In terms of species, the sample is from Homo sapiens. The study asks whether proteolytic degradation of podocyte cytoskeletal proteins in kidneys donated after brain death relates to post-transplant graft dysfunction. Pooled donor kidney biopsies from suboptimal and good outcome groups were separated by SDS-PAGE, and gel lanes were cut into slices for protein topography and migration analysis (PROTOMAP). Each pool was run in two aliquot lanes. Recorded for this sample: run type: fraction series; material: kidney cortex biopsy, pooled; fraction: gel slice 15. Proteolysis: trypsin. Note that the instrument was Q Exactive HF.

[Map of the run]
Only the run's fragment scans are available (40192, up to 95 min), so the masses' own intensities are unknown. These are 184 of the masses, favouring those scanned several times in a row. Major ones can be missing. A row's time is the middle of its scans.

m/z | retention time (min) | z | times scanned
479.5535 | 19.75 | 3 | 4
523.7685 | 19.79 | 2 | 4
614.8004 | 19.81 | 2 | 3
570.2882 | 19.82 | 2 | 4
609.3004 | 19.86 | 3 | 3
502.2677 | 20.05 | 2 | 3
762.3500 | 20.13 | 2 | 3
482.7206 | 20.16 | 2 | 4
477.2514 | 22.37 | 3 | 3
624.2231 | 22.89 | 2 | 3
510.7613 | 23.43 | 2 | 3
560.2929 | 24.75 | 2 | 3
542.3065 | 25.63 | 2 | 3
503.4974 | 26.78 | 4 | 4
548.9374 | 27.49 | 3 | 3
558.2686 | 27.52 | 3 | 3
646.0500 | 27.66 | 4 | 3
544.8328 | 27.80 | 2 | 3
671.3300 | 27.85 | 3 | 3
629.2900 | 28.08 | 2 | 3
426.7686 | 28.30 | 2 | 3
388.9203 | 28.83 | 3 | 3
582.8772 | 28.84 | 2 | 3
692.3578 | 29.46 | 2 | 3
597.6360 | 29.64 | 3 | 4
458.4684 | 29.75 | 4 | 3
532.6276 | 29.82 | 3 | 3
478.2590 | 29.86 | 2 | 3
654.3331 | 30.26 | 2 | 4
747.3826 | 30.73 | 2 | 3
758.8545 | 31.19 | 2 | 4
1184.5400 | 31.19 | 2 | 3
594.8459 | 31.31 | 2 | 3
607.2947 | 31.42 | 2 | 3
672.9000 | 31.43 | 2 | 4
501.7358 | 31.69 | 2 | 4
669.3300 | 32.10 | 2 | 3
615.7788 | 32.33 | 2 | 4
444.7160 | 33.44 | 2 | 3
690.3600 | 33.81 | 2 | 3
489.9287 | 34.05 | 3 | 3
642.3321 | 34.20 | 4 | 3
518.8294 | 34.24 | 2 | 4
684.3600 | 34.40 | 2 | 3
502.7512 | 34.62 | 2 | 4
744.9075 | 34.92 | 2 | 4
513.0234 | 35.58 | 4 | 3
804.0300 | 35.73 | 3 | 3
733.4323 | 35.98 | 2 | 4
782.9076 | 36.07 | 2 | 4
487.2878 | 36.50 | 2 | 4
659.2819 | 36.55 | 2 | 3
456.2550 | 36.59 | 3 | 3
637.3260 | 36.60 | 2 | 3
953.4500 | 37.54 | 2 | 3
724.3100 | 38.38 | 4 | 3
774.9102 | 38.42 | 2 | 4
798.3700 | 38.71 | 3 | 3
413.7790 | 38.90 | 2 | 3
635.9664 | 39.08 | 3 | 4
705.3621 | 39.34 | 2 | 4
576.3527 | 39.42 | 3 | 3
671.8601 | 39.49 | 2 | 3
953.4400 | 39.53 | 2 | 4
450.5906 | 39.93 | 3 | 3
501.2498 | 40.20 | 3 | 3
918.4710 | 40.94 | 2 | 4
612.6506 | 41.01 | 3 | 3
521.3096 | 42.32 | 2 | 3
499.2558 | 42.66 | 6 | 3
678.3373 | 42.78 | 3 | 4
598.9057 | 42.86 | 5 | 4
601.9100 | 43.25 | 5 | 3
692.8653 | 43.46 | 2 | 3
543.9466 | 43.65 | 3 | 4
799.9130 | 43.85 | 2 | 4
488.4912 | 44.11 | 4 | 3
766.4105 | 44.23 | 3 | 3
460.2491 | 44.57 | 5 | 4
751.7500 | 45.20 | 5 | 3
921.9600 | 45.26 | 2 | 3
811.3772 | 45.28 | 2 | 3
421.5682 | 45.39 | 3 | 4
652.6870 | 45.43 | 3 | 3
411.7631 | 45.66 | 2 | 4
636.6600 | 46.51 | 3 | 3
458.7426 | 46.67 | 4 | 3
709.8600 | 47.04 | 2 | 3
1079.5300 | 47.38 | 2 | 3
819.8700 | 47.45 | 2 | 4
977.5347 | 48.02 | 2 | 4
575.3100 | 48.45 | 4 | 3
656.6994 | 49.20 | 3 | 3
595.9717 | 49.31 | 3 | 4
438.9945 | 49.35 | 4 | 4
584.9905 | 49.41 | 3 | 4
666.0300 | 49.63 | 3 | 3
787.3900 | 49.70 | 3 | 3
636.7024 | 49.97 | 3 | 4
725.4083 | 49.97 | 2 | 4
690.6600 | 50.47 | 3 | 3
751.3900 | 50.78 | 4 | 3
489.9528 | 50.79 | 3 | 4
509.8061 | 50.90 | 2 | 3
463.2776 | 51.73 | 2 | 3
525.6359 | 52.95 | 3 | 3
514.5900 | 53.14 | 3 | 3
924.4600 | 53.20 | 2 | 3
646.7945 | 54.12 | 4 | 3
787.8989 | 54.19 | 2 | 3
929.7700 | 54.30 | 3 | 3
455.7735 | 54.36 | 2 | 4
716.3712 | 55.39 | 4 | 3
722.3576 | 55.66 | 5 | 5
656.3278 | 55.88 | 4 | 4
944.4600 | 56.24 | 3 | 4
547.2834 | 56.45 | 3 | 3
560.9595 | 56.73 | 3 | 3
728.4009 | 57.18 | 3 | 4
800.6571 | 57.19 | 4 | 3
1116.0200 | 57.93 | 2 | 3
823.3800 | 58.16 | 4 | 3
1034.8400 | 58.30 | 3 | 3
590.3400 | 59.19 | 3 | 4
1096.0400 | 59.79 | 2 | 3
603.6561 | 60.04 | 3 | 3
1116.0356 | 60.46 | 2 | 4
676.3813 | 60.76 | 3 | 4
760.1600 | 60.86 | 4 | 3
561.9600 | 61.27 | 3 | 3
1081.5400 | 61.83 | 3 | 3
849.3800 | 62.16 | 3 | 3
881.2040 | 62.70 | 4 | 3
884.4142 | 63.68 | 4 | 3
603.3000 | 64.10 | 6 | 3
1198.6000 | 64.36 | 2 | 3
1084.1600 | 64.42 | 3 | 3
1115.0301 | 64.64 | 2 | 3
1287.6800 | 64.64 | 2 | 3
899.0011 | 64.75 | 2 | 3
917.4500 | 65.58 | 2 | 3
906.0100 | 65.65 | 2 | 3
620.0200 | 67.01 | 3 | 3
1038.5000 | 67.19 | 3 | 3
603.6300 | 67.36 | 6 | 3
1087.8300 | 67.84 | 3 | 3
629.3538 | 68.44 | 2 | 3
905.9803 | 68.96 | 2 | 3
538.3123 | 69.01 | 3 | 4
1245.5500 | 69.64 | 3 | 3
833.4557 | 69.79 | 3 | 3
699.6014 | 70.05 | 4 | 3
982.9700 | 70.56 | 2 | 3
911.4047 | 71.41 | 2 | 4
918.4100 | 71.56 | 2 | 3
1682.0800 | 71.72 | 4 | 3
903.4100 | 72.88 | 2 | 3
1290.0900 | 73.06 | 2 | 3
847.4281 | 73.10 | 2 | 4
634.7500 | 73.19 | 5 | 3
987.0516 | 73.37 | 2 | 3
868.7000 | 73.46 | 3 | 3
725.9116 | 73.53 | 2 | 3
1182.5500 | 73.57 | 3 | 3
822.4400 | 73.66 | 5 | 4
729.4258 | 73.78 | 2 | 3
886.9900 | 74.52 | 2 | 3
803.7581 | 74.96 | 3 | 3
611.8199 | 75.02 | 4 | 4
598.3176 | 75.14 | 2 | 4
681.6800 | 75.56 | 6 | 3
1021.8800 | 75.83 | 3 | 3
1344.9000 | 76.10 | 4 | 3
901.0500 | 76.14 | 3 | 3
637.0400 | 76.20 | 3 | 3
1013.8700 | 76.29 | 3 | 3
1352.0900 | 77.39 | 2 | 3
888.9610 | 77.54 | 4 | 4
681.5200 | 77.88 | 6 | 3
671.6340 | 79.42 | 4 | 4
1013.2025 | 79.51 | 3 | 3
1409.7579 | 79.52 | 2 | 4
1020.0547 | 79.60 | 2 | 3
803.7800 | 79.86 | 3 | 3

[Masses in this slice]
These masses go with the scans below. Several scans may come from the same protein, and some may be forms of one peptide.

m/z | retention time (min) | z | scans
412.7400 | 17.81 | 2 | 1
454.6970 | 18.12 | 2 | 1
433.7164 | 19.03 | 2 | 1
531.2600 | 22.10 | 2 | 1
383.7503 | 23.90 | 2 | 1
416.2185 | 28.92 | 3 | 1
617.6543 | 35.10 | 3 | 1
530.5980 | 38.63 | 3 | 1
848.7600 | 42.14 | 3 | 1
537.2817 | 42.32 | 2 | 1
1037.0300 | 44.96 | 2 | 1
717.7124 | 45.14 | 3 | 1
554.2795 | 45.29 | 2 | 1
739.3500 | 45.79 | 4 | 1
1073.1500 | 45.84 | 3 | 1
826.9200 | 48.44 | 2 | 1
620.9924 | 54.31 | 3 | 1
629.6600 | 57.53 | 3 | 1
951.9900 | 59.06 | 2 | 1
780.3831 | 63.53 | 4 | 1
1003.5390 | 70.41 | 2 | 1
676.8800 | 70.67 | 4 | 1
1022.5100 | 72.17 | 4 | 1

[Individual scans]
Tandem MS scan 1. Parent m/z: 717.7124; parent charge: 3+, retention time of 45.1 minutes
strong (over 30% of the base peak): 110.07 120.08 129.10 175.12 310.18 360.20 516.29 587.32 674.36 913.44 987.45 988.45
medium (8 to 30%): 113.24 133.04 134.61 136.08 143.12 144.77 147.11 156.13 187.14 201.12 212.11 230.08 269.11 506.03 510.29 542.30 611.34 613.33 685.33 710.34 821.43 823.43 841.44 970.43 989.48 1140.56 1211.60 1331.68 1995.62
Candidates:
- EVAGKGDALVAGGIC(+71.04)QTSIYK, 40%
- something else, 60%
From: S-methylmethionine--homocysteine S-methyltransferase BHMT2 (BHMT2, Q9H2M3), if the peptide is right
Assignments: 129.10 y1-H2O, 136.08 immonium Y, 147.11 y1, 201.12 a2, 310.18 y2, 510.29 y4, 542.30 b6, 611.34 y5, 710.34 b8-H2O, 821.43 b17^2, 823.43 b9-H2O, 841.44 b9, 913.44 y7, 1140.56 y10, 1211.60 y11

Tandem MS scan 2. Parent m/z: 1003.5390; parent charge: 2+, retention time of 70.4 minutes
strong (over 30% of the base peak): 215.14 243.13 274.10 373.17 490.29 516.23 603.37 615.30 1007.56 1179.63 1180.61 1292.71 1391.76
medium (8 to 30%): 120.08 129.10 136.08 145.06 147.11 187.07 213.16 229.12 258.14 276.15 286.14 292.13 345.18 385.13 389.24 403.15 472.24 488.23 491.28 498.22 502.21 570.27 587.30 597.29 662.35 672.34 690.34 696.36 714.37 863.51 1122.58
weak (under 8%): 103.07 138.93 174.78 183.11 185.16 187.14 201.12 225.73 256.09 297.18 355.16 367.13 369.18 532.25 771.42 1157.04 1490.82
Candidates:
- LESGEVVIGDGSFLITLEK, 99%
From: S-methylmethionine--homocysteine S-methyltransferase BHMT2 (BHMT2, Q9H2M3)
Assignments: 120.08 immonium F, 129.10 y1-H2O, 145.06 internal SG, 147.11 y1, 185.16 internal VI-CO, 187.07 internal GE, 201.12 internal EV-CO, 213.16 internal VI, 215.14 a2, 229.12 internal EV, 243.13 b2, 258.14 y2-H2O, 274.10 internal ESG, 276.15 y2, 286.14 internal GEV, 292.13 internal GSF, 369.18 b4-H2O, 373.17 internal SGEV, 389.24 y3, 403.15 internal ESGE, 488.23 a5, 490.29 y4, 498.22 b5-H2O, 516.23 b5, 597.29 b6-H2O, 603.37 y5, 615.30 b6, 696.36 b7-H2O, 714.37 b7, 863.51 y7, 1007.56 y9, 1122.58 y10, 1179.63 y11, 1292.71 y12, 1391.76 y13, 1490.82 y14

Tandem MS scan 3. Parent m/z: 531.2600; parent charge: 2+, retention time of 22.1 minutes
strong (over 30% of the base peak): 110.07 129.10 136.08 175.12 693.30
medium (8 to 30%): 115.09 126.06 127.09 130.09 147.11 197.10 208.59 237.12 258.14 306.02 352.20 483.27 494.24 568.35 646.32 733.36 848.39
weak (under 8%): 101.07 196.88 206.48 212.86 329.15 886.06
Candidates:
- GRDSYGGPPR, 99%
From: RNA-binding motif protein, X chromosome (RBMX, P38159) (or a close relative)
Assignments: 136.08 immonium Y, 175.12 y1, 197.10 b2-NH3, 329.15 b3, 352.20 y3-NH3, 483.27 y5, 494.24 y9-NH3^2, 646.32 y6, 693.30 b7, 733.36 y7, 848.39 y8

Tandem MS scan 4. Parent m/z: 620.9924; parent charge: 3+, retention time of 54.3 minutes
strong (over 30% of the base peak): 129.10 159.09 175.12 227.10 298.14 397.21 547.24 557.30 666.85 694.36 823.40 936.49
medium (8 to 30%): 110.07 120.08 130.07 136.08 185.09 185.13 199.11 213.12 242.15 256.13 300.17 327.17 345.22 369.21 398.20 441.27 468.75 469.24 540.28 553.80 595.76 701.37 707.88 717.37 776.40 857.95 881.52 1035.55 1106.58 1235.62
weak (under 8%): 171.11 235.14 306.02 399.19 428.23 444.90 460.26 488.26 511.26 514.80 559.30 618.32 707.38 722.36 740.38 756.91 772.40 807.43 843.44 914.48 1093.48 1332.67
Candidates:
- AGLWTPEAVIEHPDAVR, 99%
From: S-methylmethionine--homocysteine S-methyltransferase BHMT2 (BHMT2, Q9H2M3)
Assignments: 110.07 immonium H, 159.09 immonium W, 171.11 internal GL, 175.12 y1, 199.11 internal TP, 227.10 internal PE, 242.15 b3, 298.14 internal PEA, 345.22 y3, 397.21 internal PEAV, 399.19 internal TPEA, 428.23 b4, 460.26 y4, 468.75 y8^2, 511.26 b5-H2O, 540.28 y5-NH3, 553.80 y10^2, 557.30 y5, 618.32 y11^2, 666.85 y12^2, 694.36 y6, 701.37 b13^2, 717.37 y13^2, 823.40 y7, 857.95 y15-H2O^2, 936.49 y8, 1035.55 y9, 1106.58 y10, 1235.62 y11, 1332.67 y12

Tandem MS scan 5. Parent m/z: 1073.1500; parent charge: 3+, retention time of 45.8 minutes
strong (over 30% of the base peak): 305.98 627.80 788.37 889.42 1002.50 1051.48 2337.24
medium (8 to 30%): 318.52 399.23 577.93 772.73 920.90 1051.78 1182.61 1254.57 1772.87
Candidates:
- ESDRPVAVTM(+15.99)C(+57.02)IGPEGDMHDITPGEC(+57.02)AVR via the M+2 peak, 55%
- something else, 45%
From: S-methylmethionine--homocysteine S-methyltransferase BHMT2 (BHMT2, Q9H2M3), if the peptide is right
Assignments: 627.80 y11^2, 788.37 y7, 889.42 y8, 920.90 y17^2, 1002.50 y9, 1254.57 y11

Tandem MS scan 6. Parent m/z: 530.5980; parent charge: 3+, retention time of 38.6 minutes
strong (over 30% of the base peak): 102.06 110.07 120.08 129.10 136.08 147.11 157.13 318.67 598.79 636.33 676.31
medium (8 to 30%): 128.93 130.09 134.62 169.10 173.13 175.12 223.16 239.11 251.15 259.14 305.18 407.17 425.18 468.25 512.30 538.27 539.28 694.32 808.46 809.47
Candidates:
- ADHTLSSLEPAYSAK, 99%
From: BRO1 domain-containing protein BROX (BROX, Q5VW32)
Assignments: 102.06 immonium E, 110.07 immonium H, 129.10 y1-H2O, 130.09 y1-NH3, 136.08 immonium Y, 147.11 y1, 169.10 internal PA, 239.11 internal HT, 305.18 y3, 318.67 y6^2, 407.17 b4-H2O, 425.18 b4, 468.25 y4, 538.27 b5, 539.28 y5, 636.33 y6, 694.32 b7-H2O

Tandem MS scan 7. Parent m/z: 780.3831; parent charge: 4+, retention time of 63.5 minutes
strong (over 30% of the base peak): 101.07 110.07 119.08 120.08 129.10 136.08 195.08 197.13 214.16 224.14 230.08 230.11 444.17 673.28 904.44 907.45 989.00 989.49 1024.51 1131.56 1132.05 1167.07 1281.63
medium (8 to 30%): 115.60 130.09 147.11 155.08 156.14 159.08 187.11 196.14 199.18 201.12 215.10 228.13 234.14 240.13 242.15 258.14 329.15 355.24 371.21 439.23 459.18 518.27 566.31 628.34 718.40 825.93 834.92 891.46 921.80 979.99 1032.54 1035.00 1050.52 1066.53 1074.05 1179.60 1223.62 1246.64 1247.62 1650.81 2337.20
Candidates:
- TQNDVDIADVAYYFEKDVKGESLFHSK, 99%
From: Epithelial cell adhesion molecule (EPCAM, P16422)
Assignments: 101.07 immonium Q, 110.07 immonium H, 120.08 immonium F, 129.10 y1-H2O, 130.09 y1-NH3, 136.08 immonium Y, 147.11 y1, 187.11 internal DV-CO, 201.12 internal SL, 215.10 internal DV, 230.08 internal ND, 230.11 b2, 234.14 y2, 240.13 y6^3, 258.14 internal EK, 329.15 internal NDV, 371.21 y3, 444.17 internal NDVD, 459.18 b4, 518.27 y4, 566.31 y10^2, 673.28 b6, 825.93 y14^2, 904.44 y8, 907.45 y15^2, 979.99 y16-H2O^2, 989.00 y16^2, 1024.51 y17^2, 1032.54 y9, 1035.00 b18-H2O^2, 1074.05 y18^2, 1131.56 y19^2, 1167.07 y20^2, 1223.62 y21^2, 1246.64 y11

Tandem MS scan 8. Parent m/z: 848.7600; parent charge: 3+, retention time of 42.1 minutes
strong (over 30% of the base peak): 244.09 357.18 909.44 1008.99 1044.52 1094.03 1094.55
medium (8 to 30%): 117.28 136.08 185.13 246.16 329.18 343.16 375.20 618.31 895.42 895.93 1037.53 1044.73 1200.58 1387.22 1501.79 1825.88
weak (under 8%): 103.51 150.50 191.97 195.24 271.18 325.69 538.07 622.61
Candidates:
- GDALVAGGIC(+57.02)QTSIYKYQKDEAR via the M+1 peak, 99%
From: S-methylmethionine--homocysteine S-methyltransferase BHMT2 (BHMT2, Q9H2M3)
Assignments: 136.08 immonium Y, 185.13 internal AL, 244.09 b3, 246.16 y2, 329.18 a4, 357.18 b4, 375.20 y3, 618.31 y5, 895.42 y14^2, 909.44 y7, 1008.99 y17^2, 1037.53 y8, 1044.52 y18^2, 1094.03 y19^2, 1200.58 y9, 1501.79 y12

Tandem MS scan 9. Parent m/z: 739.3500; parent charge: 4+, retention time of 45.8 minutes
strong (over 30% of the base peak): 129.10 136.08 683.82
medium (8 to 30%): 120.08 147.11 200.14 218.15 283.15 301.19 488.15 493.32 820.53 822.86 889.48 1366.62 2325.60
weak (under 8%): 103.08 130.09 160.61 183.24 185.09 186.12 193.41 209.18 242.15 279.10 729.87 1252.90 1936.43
Candidates:
- AKPEGALQNNDGLYDPDC(+57.02)DESGLFKAK via the M+2 peak, 50%
- something else, 50%
From: Epithelial cell adhesion molecule (EPCAM, P16422), if the peptide is right
Assignments: 120.08 immonium F, 129.10 y1-H2O, 130.09 y1-NH3, 136.08 immonium Y, 147.11 y1, 200.14 b2, 218.15 y2, 242.15 internal LQ, 279.10 internal YD, 488.15 internal DPDC(+57.02), 493.32 y4, 683.82 y12^2, 822.86 y14^2, 1366.62 y12

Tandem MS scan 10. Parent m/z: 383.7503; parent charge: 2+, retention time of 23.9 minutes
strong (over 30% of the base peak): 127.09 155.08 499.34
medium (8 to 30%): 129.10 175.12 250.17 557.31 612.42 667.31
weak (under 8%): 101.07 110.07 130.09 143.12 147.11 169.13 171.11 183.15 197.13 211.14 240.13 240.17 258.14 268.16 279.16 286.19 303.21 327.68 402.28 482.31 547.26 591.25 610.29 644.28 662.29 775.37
Candidates:
- GPLPVKR, 99%
From: RNA-binding motif protein, X chromosome (RBMX, P38159) (or a close relative)
Assignments: 127.09 a2, 155.08 b2, 169.13 internal PV-CO, 175.12 y1, 183.15 internal PL-CO, 197.13 internal PV, 211.14 internal PL, 240.17 a3, 250.17 y4^2, 268.16 b3, 286.19 y2-NH3, 303.21 y2, 402.28 y3, 482.31 y4-NH3, 499.34 y4, 612.42 y5

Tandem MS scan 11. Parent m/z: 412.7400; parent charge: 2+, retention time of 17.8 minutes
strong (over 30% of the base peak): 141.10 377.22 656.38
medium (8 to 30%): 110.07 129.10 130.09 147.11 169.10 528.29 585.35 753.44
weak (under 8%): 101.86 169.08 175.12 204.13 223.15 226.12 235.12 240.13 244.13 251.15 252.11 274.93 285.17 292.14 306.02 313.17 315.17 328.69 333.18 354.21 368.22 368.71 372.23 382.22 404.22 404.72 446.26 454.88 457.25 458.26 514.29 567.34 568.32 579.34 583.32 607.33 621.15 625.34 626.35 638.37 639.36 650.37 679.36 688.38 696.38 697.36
Candidates:
- APAGRPGAK, 99%
From: S-methylmethionine--homocysteine S-methyltransferase BHMT2 (BHMT2, Q9H2M3)
Assignments: 129.10 y1-H2O, 130.09 y1-NH3, 141.10 a2, 147.11 y1, 169.10 b2, 226.12 internal PAG, 240.13 b3, 285.17 internal AGR, 328.69 y7^2, 354.21 y4-H2O, 368.71 y8-NH3^2, 372.23 y4, 377.22 y8^2, 382.22 internal PAGR, 404.22 precursor-NH3^2, 568.32 y6-NH3, 579.34 a7, 585.35 y6, 607.33 b7, 639.36 y7-NH3, 656.38 y7, 753.44 y8

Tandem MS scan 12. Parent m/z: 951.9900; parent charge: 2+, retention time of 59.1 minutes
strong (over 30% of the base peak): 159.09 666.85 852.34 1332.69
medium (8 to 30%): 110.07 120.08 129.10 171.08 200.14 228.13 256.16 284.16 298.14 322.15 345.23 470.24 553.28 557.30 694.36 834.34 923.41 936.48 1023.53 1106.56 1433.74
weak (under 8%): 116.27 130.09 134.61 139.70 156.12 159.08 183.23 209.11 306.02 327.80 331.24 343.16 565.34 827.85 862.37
Compared with scan 4, this peptide measures about 42.01 Da heavier. Recurring here: that scan's y3, y5, y6, y8, y12 and y12^2. Moved by the same mass: scan 4's b3 to 284.16, b4 to 470.24.
Candidates:
- (+42.01)-AGLWTPEAVIEHPDAVR, 75%
- something else, 25%
From: S-methylmethionine--homocysteine S-methyltransferase BHMT2 (BHMT2, Q9H2M3), if the peptide is right
Assignments: 110.07 immonium H, 159.09 immonium W, 171.08 b2, 256.16 a3, 284.16 b3, 298.14 internal PEA, 345.23 y3, 470.24 b4, 553.28 b5-H2O, 557.30 y5, 666.85 y12^2, 694.36 y6, 936.48 y8, 1332.69 y12, 1433.74 y13

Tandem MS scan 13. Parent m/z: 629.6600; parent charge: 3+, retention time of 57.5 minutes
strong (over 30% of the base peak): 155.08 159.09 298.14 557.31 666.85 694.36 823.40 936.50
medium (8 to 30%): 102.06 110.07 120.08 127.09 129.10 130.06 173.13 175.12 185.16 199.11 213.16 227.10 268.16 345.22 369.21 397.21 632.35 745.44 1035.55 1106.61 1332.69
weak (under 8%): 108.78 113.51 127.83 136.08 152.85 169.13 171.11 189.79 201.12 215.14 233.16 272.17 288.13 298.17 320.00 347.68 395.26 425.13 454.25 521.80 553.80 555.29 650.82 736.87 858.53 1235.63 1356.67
Relative to scan 4, this peptide measures about 26.00 Da heavier. Recurring here: that scan's y7, y8, y9, y10, y10^2, y11, y12 and y12^2.
Candidates:
- (+26.02)-AGLWTPEAVIEHPDAVR, 85%
- something else, 15%
From: S-methylmethionine--homocysteine S-methyltransferase BHMT2 (BHMT2, Q9H2M3)
Assignments: 102.06 immonium E, 110.07 immonium H, 127.09 a2, 155.08 b2, 159.09 immonium W, 171.11 internal GL, 175.12 y1, 185.16 internal VI-CO, 199.11 internal TP, 213.16 internal VI, 227.10 internal PE, 268.16 b3, 288.13 internal WT, 298.14 internal PEA, 345.22 y3, 347.68 y6^2, 397.21 internal PEAV, 454.25 b4, 553.80 y10^2, 555.29 b5, 557.31 y5, 666.85 y12^2, 694.36 y6, 823.40 y7, 936.50 y8, 1035.55 y9, 1106.61 y10, 1235.63 y11, 1332.69 y12

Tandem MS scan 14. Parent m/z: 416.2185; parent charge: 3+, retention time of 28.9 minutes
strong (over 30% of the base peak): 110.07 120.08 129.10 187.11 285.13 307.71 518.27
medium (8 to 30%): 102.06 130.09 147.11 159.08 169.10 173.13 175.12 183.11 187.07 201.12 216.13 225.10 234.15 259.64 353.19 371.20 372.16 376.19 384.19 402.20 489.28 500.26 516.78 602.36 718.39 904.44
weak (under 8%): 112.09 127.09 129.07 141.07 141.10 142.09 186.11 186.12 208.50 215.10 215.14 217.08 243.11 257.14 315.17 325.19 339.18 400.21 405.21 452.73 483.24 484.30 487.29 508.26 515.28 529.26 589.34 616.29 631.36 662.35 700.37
Relative to scan 7, this peptide measures about 1871.87 Da lighter. The peaks in common include that scan's y1, y2, y3, y4 and y8.
Candidates:
- DVKGESLFHSK, 99%
From: Epithelial cell adhesion molecule (EPCAM, P16422)
Assignments: 102.06 immonium E, 110.07 immonium H, 120.08 immonium F, 129.10 y1-H2O, 130.09 y1-NH3, 147.11 y1, 159.08 internal GE-CO, 173.13 internal SL-CO, 183.11 internal SL-H2O, 186.11 y3^2, 186.12 internal KG, 187.07 internal GE, 187.11 a2, 201.12 internal SL, 215.10 b2, 216.13 y2-H2O, 217.08 internal ES, 225.10 internal HS, 234.15 y2, 257.14 internal FH-CO, 259.64 y4^2, 285.13 internal FH, 315.17 internal KGE, 325.19 b3-H2O, 353.19 y3-H2O, 371.20 y3, 372.16 internal FHS, 400.21 b4, 402.20 internal KGES, 452.73 y8^2, 500.26 y4-H2O, 508.26 y9-NH3^2, 516.78 y9^2, 518.27 y4, 529.26 b5, 616.29 b6, 631.36 y5, 718.39 y6, 904.44 y8

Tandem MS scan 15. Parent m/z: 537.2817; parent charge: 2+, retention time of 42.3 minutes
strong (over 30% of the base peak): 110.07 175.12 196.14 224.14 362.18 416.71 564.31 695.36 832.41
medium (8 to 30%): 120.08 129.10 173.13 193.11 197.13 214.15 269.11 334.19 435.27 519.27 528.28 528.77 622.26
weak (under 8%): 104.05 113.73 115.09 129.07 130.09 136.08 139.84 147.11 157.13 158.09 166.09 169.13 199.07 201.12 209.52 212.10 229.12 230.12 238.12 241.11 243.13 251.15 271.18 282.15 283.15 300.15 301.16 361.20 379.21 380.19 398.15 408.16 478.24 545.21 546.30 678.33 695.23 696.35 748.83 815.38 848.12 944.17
Candidates:
- QLHMEFLR, 99%
From: S-methylmethionine--homocysteine S-methyltransferase BHMT2 (BHMT2, Q9H2M3)
Assignments: 104.05 immonium M, 110.07 immonium H, 120.08 immonium F, 158.09 y1-NH3, 175.12 y1, 214.15 a2, 224.14 b2-H2O, 241.11 internal HM-CO, 251.15 internal LH, 269.11 internal HM, 271.18 y2-NH3, 361.20 b3-H2O, 362.18 b3-NH3, 379.21 b3, 398.15 internal HME, 408.16 internal MEF, 416.71 y6^2, 435.27 y3, 528.28 precursor-H2O^2, 528.77 precursor-NH3^2, 545.21 internal HMEF, 546.30 y4-H2O, 564.31 y4, 622.26 b5-NH3, 678.33 y5-NH3, 695.36 y5, 815.38 y6-NH3, 832.41 y6

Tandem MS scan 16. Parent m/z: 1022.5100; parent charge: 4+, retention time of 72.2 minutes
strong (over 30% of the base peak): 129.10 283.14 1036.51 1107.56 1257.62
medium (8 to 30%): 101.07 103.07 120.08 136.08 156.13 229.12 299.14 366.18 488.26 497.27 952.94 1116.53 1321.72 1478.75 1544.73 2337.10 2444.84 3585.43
Candidates:
- KMDLTVNGEQLDLDPGQTLIYYVDEKAPEFSMQGLK via the M+1 peak, 60%
- something else, 40%
From: Epithelial cell adhesion molecule (EPCAM, P16422), if the peptide is right
Assignments: 101.07 immonium Q, 120.08 immonium F, 129.10 y1-H2O, 136.08 immonium Y, 283.14 internal PGQ, 488.26 b4, 497.27 internal PGQTL, 952.94 y16^2, 1036.51 y9, 1107.56 y10, 1116.53 b10, 1257.62 y22^2

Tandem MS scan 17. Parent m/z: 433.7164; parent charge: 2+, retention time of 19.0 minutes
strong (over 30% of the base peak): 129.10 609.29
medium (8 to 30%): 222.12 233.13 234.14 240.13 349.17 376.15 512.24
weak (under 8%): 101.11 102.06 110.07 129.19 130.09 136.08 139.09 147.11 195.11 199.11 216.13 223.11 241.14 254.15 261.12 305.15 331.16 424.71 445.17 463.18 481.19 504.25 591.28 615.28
Candidates:
- EKPYDSK, 99%
From: Epithelial cell adhesion molecule (EPCAM, P16422)
Assignments: 101.11 immonium K, 102.06 a1, 129.10 y1-H2O, 130.09 y1-NH3, 136.08 immonium Y, 147.11 y1, 216.13 y2-H2O, 233.13 internal PY-CO, 234.14 y2, 240.13 b2-H2O, 261.12 internal PY, 305.15 y5^2, 331.16 y3-H2O, 349.17 y3, 376.15 internal PYD, 424.71 precursor-H2O^2, 463.18 internal PYDS, 512.24 y4, 591.28 y5-H2O, 609.29 y5, 615.28 b5-H2O

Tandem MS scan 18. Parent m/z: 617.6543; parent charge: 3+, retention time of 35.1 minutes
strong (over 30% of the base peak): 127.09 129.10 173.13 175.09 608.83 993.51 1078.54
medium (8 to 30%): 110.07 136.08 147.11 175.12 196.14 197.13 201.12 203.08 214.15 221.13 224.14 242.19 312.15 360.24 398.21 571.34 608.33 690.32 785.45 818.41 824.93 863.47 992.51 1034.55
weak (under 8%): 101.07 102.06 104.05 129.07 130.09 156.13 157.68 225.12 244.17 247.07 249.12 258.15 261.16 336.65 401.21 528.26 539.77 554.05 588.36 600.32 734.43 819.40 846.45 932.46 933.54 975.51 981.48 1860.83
Candidates:
- AMDTLKIPYKYEHNK, 99%
From: Guanine nucleotide-binding protein G(q) subunit alpha (GNAQ, P50148)
Assignments: 102.06 immonium E, 104.05 immonium M, 110.07 immonium H, 129.10 y1-H2O, 130.09 y1-NH3, 136.08 immonium Y, 147.11 y1, 175.09 a2, 203.08 b2, 261.16 y2, 336.65 y5-H2O^2, 398.21 y3, 539.77 y8^2, 690.32 y5, 818.41 y6, 824.93 y13^2, 981.48 y7, 1078.54 y8

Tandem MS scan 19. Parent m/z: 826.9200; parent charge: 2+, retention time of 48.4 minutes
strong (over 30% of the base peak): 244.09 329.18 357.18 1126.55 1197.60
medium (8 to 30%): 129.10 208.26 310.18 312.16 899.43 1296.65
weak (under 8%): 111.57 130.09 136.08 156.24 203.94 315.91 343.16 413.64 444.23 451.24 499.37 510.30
Candidates:
- GDALVAGGIC(+57.02)QTSIYK, 90%
From: S-methylmethionine--homocysteine S-methyltransferase BHMT2 (BHMT2, Q9H2M3)
Assignments: 129.10 y1-H2O, 130.09 y1-NH3, 136.08 immonium Y, 244.09 b3, 310.18 y2, 329.18 a4, 357.18 b4, 510.30 y4, 899.43 y7, 1126.55 y10, 1197.60 y11, 1296.65 y12

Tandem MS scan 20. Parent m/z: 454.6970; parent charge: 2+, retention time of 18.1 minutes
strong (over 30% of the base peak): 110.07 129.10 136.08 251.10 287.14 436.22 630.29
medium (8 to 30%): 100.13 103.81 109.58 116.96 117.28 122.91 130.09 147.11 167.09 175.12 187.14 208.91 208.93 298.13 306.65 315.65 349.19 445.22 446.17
Candidates:
- DYGHSSSR, 85%
- something else, 15%
From: RNA-binding motif protein, X chromosome (RBMX, P38159) (or a close relative)
Assignments: 110.07 immonium H, 136.08 immonium Y, 175.12 y1, 251.10 a2, 287.14 y5^2, 306.65 y6-H2O^2, 315.65 y6^2, 349.19 y3, 436.22 y4, 630.29 y6

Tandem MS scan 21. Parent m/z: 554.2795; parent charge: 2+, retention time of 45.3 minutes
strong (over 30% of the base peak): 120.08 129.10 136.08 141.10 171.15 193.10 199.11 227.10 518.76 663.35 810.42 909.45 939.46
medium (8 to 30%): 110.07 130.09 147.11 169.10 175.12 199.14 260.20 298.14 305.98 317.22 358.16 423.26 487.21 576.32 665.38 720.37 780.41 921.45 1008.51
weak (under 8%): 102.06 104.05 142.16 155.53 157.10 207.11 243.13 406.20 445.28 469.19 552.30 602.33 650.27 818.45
Candidates:
- APEFSMQGLK, 99%
From: Epithelial cell adhesion molecule (EPCAM, P16422)
Assignments: 102.06 immonium E, 104.05 immonium M, 120.08 immonium F, 129.10 y1-H2O, 130.09 y1-NH3, 141.10 a2, 147.11 y1, 169.10 b2, 260.20 y2, 298.14 b3, 317.22 y3, 445.28 y4, 518.76 y9^2, 576.32 y5, 663.35 y6, 810.42 y7, 921.45 y8-H2O, 939.46 y8

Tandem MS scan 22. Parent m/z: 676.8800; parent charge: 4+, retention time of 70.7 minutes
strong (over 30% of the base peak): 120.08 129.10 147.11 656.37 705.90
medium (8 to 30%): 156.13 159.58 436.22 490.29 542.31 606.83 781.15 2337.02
Candidates:
- KGILERLESGEVVIGDGSFLITLEK via the M+2 peak, 90%
From: S-methylmethionine--homocysteine S-methyltransferase BHMT2 (BHMT2, Q9H2M3)
Assignments: 120.08 immonium F, 129.10 y1-H2O, 147.11 y1, 490.29 y4, 542.31 b10^2, 606.83 b11^2, 656.37 b12^2, 705.90 b13^2

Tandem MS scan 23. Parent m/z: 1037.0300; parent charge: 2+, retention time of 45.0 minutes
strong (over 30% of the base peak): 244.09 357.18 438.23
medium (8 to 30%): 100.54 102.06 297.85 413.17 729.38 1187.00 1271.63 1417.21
Candidates:
- GDALVAGGIC(+57.02)QTSIYKYQK via the M+1 peak, 60%
- something else, 40%
From: S-methylmethionine--homocysteine S-methyltransferase BHMT2 (BHMT2, Q9H2M3), if the peptide is right
Assignments: 244.09 b3, 357.18 b4, 438.23 y3, 729.38 y5

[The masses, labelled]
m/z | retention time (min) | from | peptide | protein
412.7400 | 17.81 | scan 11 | APAGRPGAK | BHMT2
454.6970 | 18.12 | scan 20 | DYGHSSSR | RBMX (or a close relative)
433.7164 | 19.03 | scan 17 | EKPYDSK | EPCAM
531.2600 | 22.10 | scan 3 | GRDSYGGPPR | RBMX (or a close relative)
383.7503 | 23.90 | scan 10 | GPLPVKR | RBMX (or a close relative)
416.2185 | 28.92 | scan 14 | DVKGESLFHSK | EPCAM
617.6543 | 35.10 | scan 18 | AMDTLKIPYKYEHNK | GNAQ
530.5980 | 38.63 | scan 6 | ADHTLSSLEPAYSAK | BROX
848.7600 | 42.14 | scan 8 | GDALVAGGIC(+57.02)QTSIYKYQKDEAR via the M+1 peak | BHMT2
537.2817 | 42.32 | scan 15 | QLHMEFLR | BHMT2
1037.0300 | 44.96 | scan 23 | GDALVAGGIC(+57.02)QTSIYKYQK via the M+1 peak (uncertain) | BHMT2, if the peptide is right
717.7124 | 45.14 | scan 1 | EVAGKGDALVAGGIC(+71.04)QTSIYK (only a guess) | BHMT2, if the peptide is right
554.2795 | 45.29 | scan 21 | APEFSMQGLK | EPCAM
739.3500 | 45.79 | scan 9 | AKPEGALQNNDGLYDPDC(+57.02)DESGLFKAK via the M+2 peak (only a guess) | EPCAM, if the peptide is right
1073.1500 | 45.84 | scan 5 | ESDRPVAVTM(+15.99)C(+57.02)IGPEGDMHDITPGEC(+57.02)AVR via the M+2 peak (uncertain) | BHMT2, if the peptide is right
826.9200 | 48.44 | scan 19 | GDALVAGGIC(+57.02)QTSIYK | BHMT2
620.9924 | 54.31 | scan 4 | AGLWTPEAVIEHPDAVR | BHMT2
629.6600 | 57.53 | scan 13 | (+26.02)-AGLWTPEAVIEHPDAVR | BHMT2
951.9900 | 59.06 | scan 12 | (+42.01)-AGLWTPEAVIEHPDAVR (uncertain) | BHMT2, if the peptide is right
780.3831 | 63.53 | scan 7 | TQNDVDIADVAYYFEKDVKGESLFHSK | EPCAM
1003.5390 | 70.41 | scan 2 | LESGEVVIGDGSFLITLEK | BHMT2
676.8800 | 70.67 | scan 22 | KGILERLESGEVVIGDGSFLITLEK via the M+2 peak | BHMT2
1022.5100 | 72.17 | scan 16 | KMDLTVNGEQLDLDPGQTLIYYVDEKAPEFSMQGLK via the M+1 peak (uncertain) | EPCAM, if the peptide is right

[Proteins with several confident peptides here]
- Scans 2, 4, 8, 11, 13, 15, 19 and 22: 7 peptides of S-methylmethionine--homocysteine S-methyltransferase BHMT2 (BHMT2, Q9H2M3). These scans cover residues 2-35, 41-65 and 105-127 of its 363 residues. Scans 1, 5, 12 and 23 may belong here too.
- Scans 3, 10 and 20: 3 peptides of RNA-binding motif protein, X chromosome (RBMX, P38159). These scans cover residues 145-151, 186-195 and 245-252 of its 391 residues. Each could also come from a close relative.
- Scans 7, 14, 17 and 21: 4 peptides of Epithelial cell adhesion molecule (EPCAM, P16422). These scans cover residues 154-160, 203-229 and 256-265 of its 314 residues. Scans 9 and 16 may belong here too.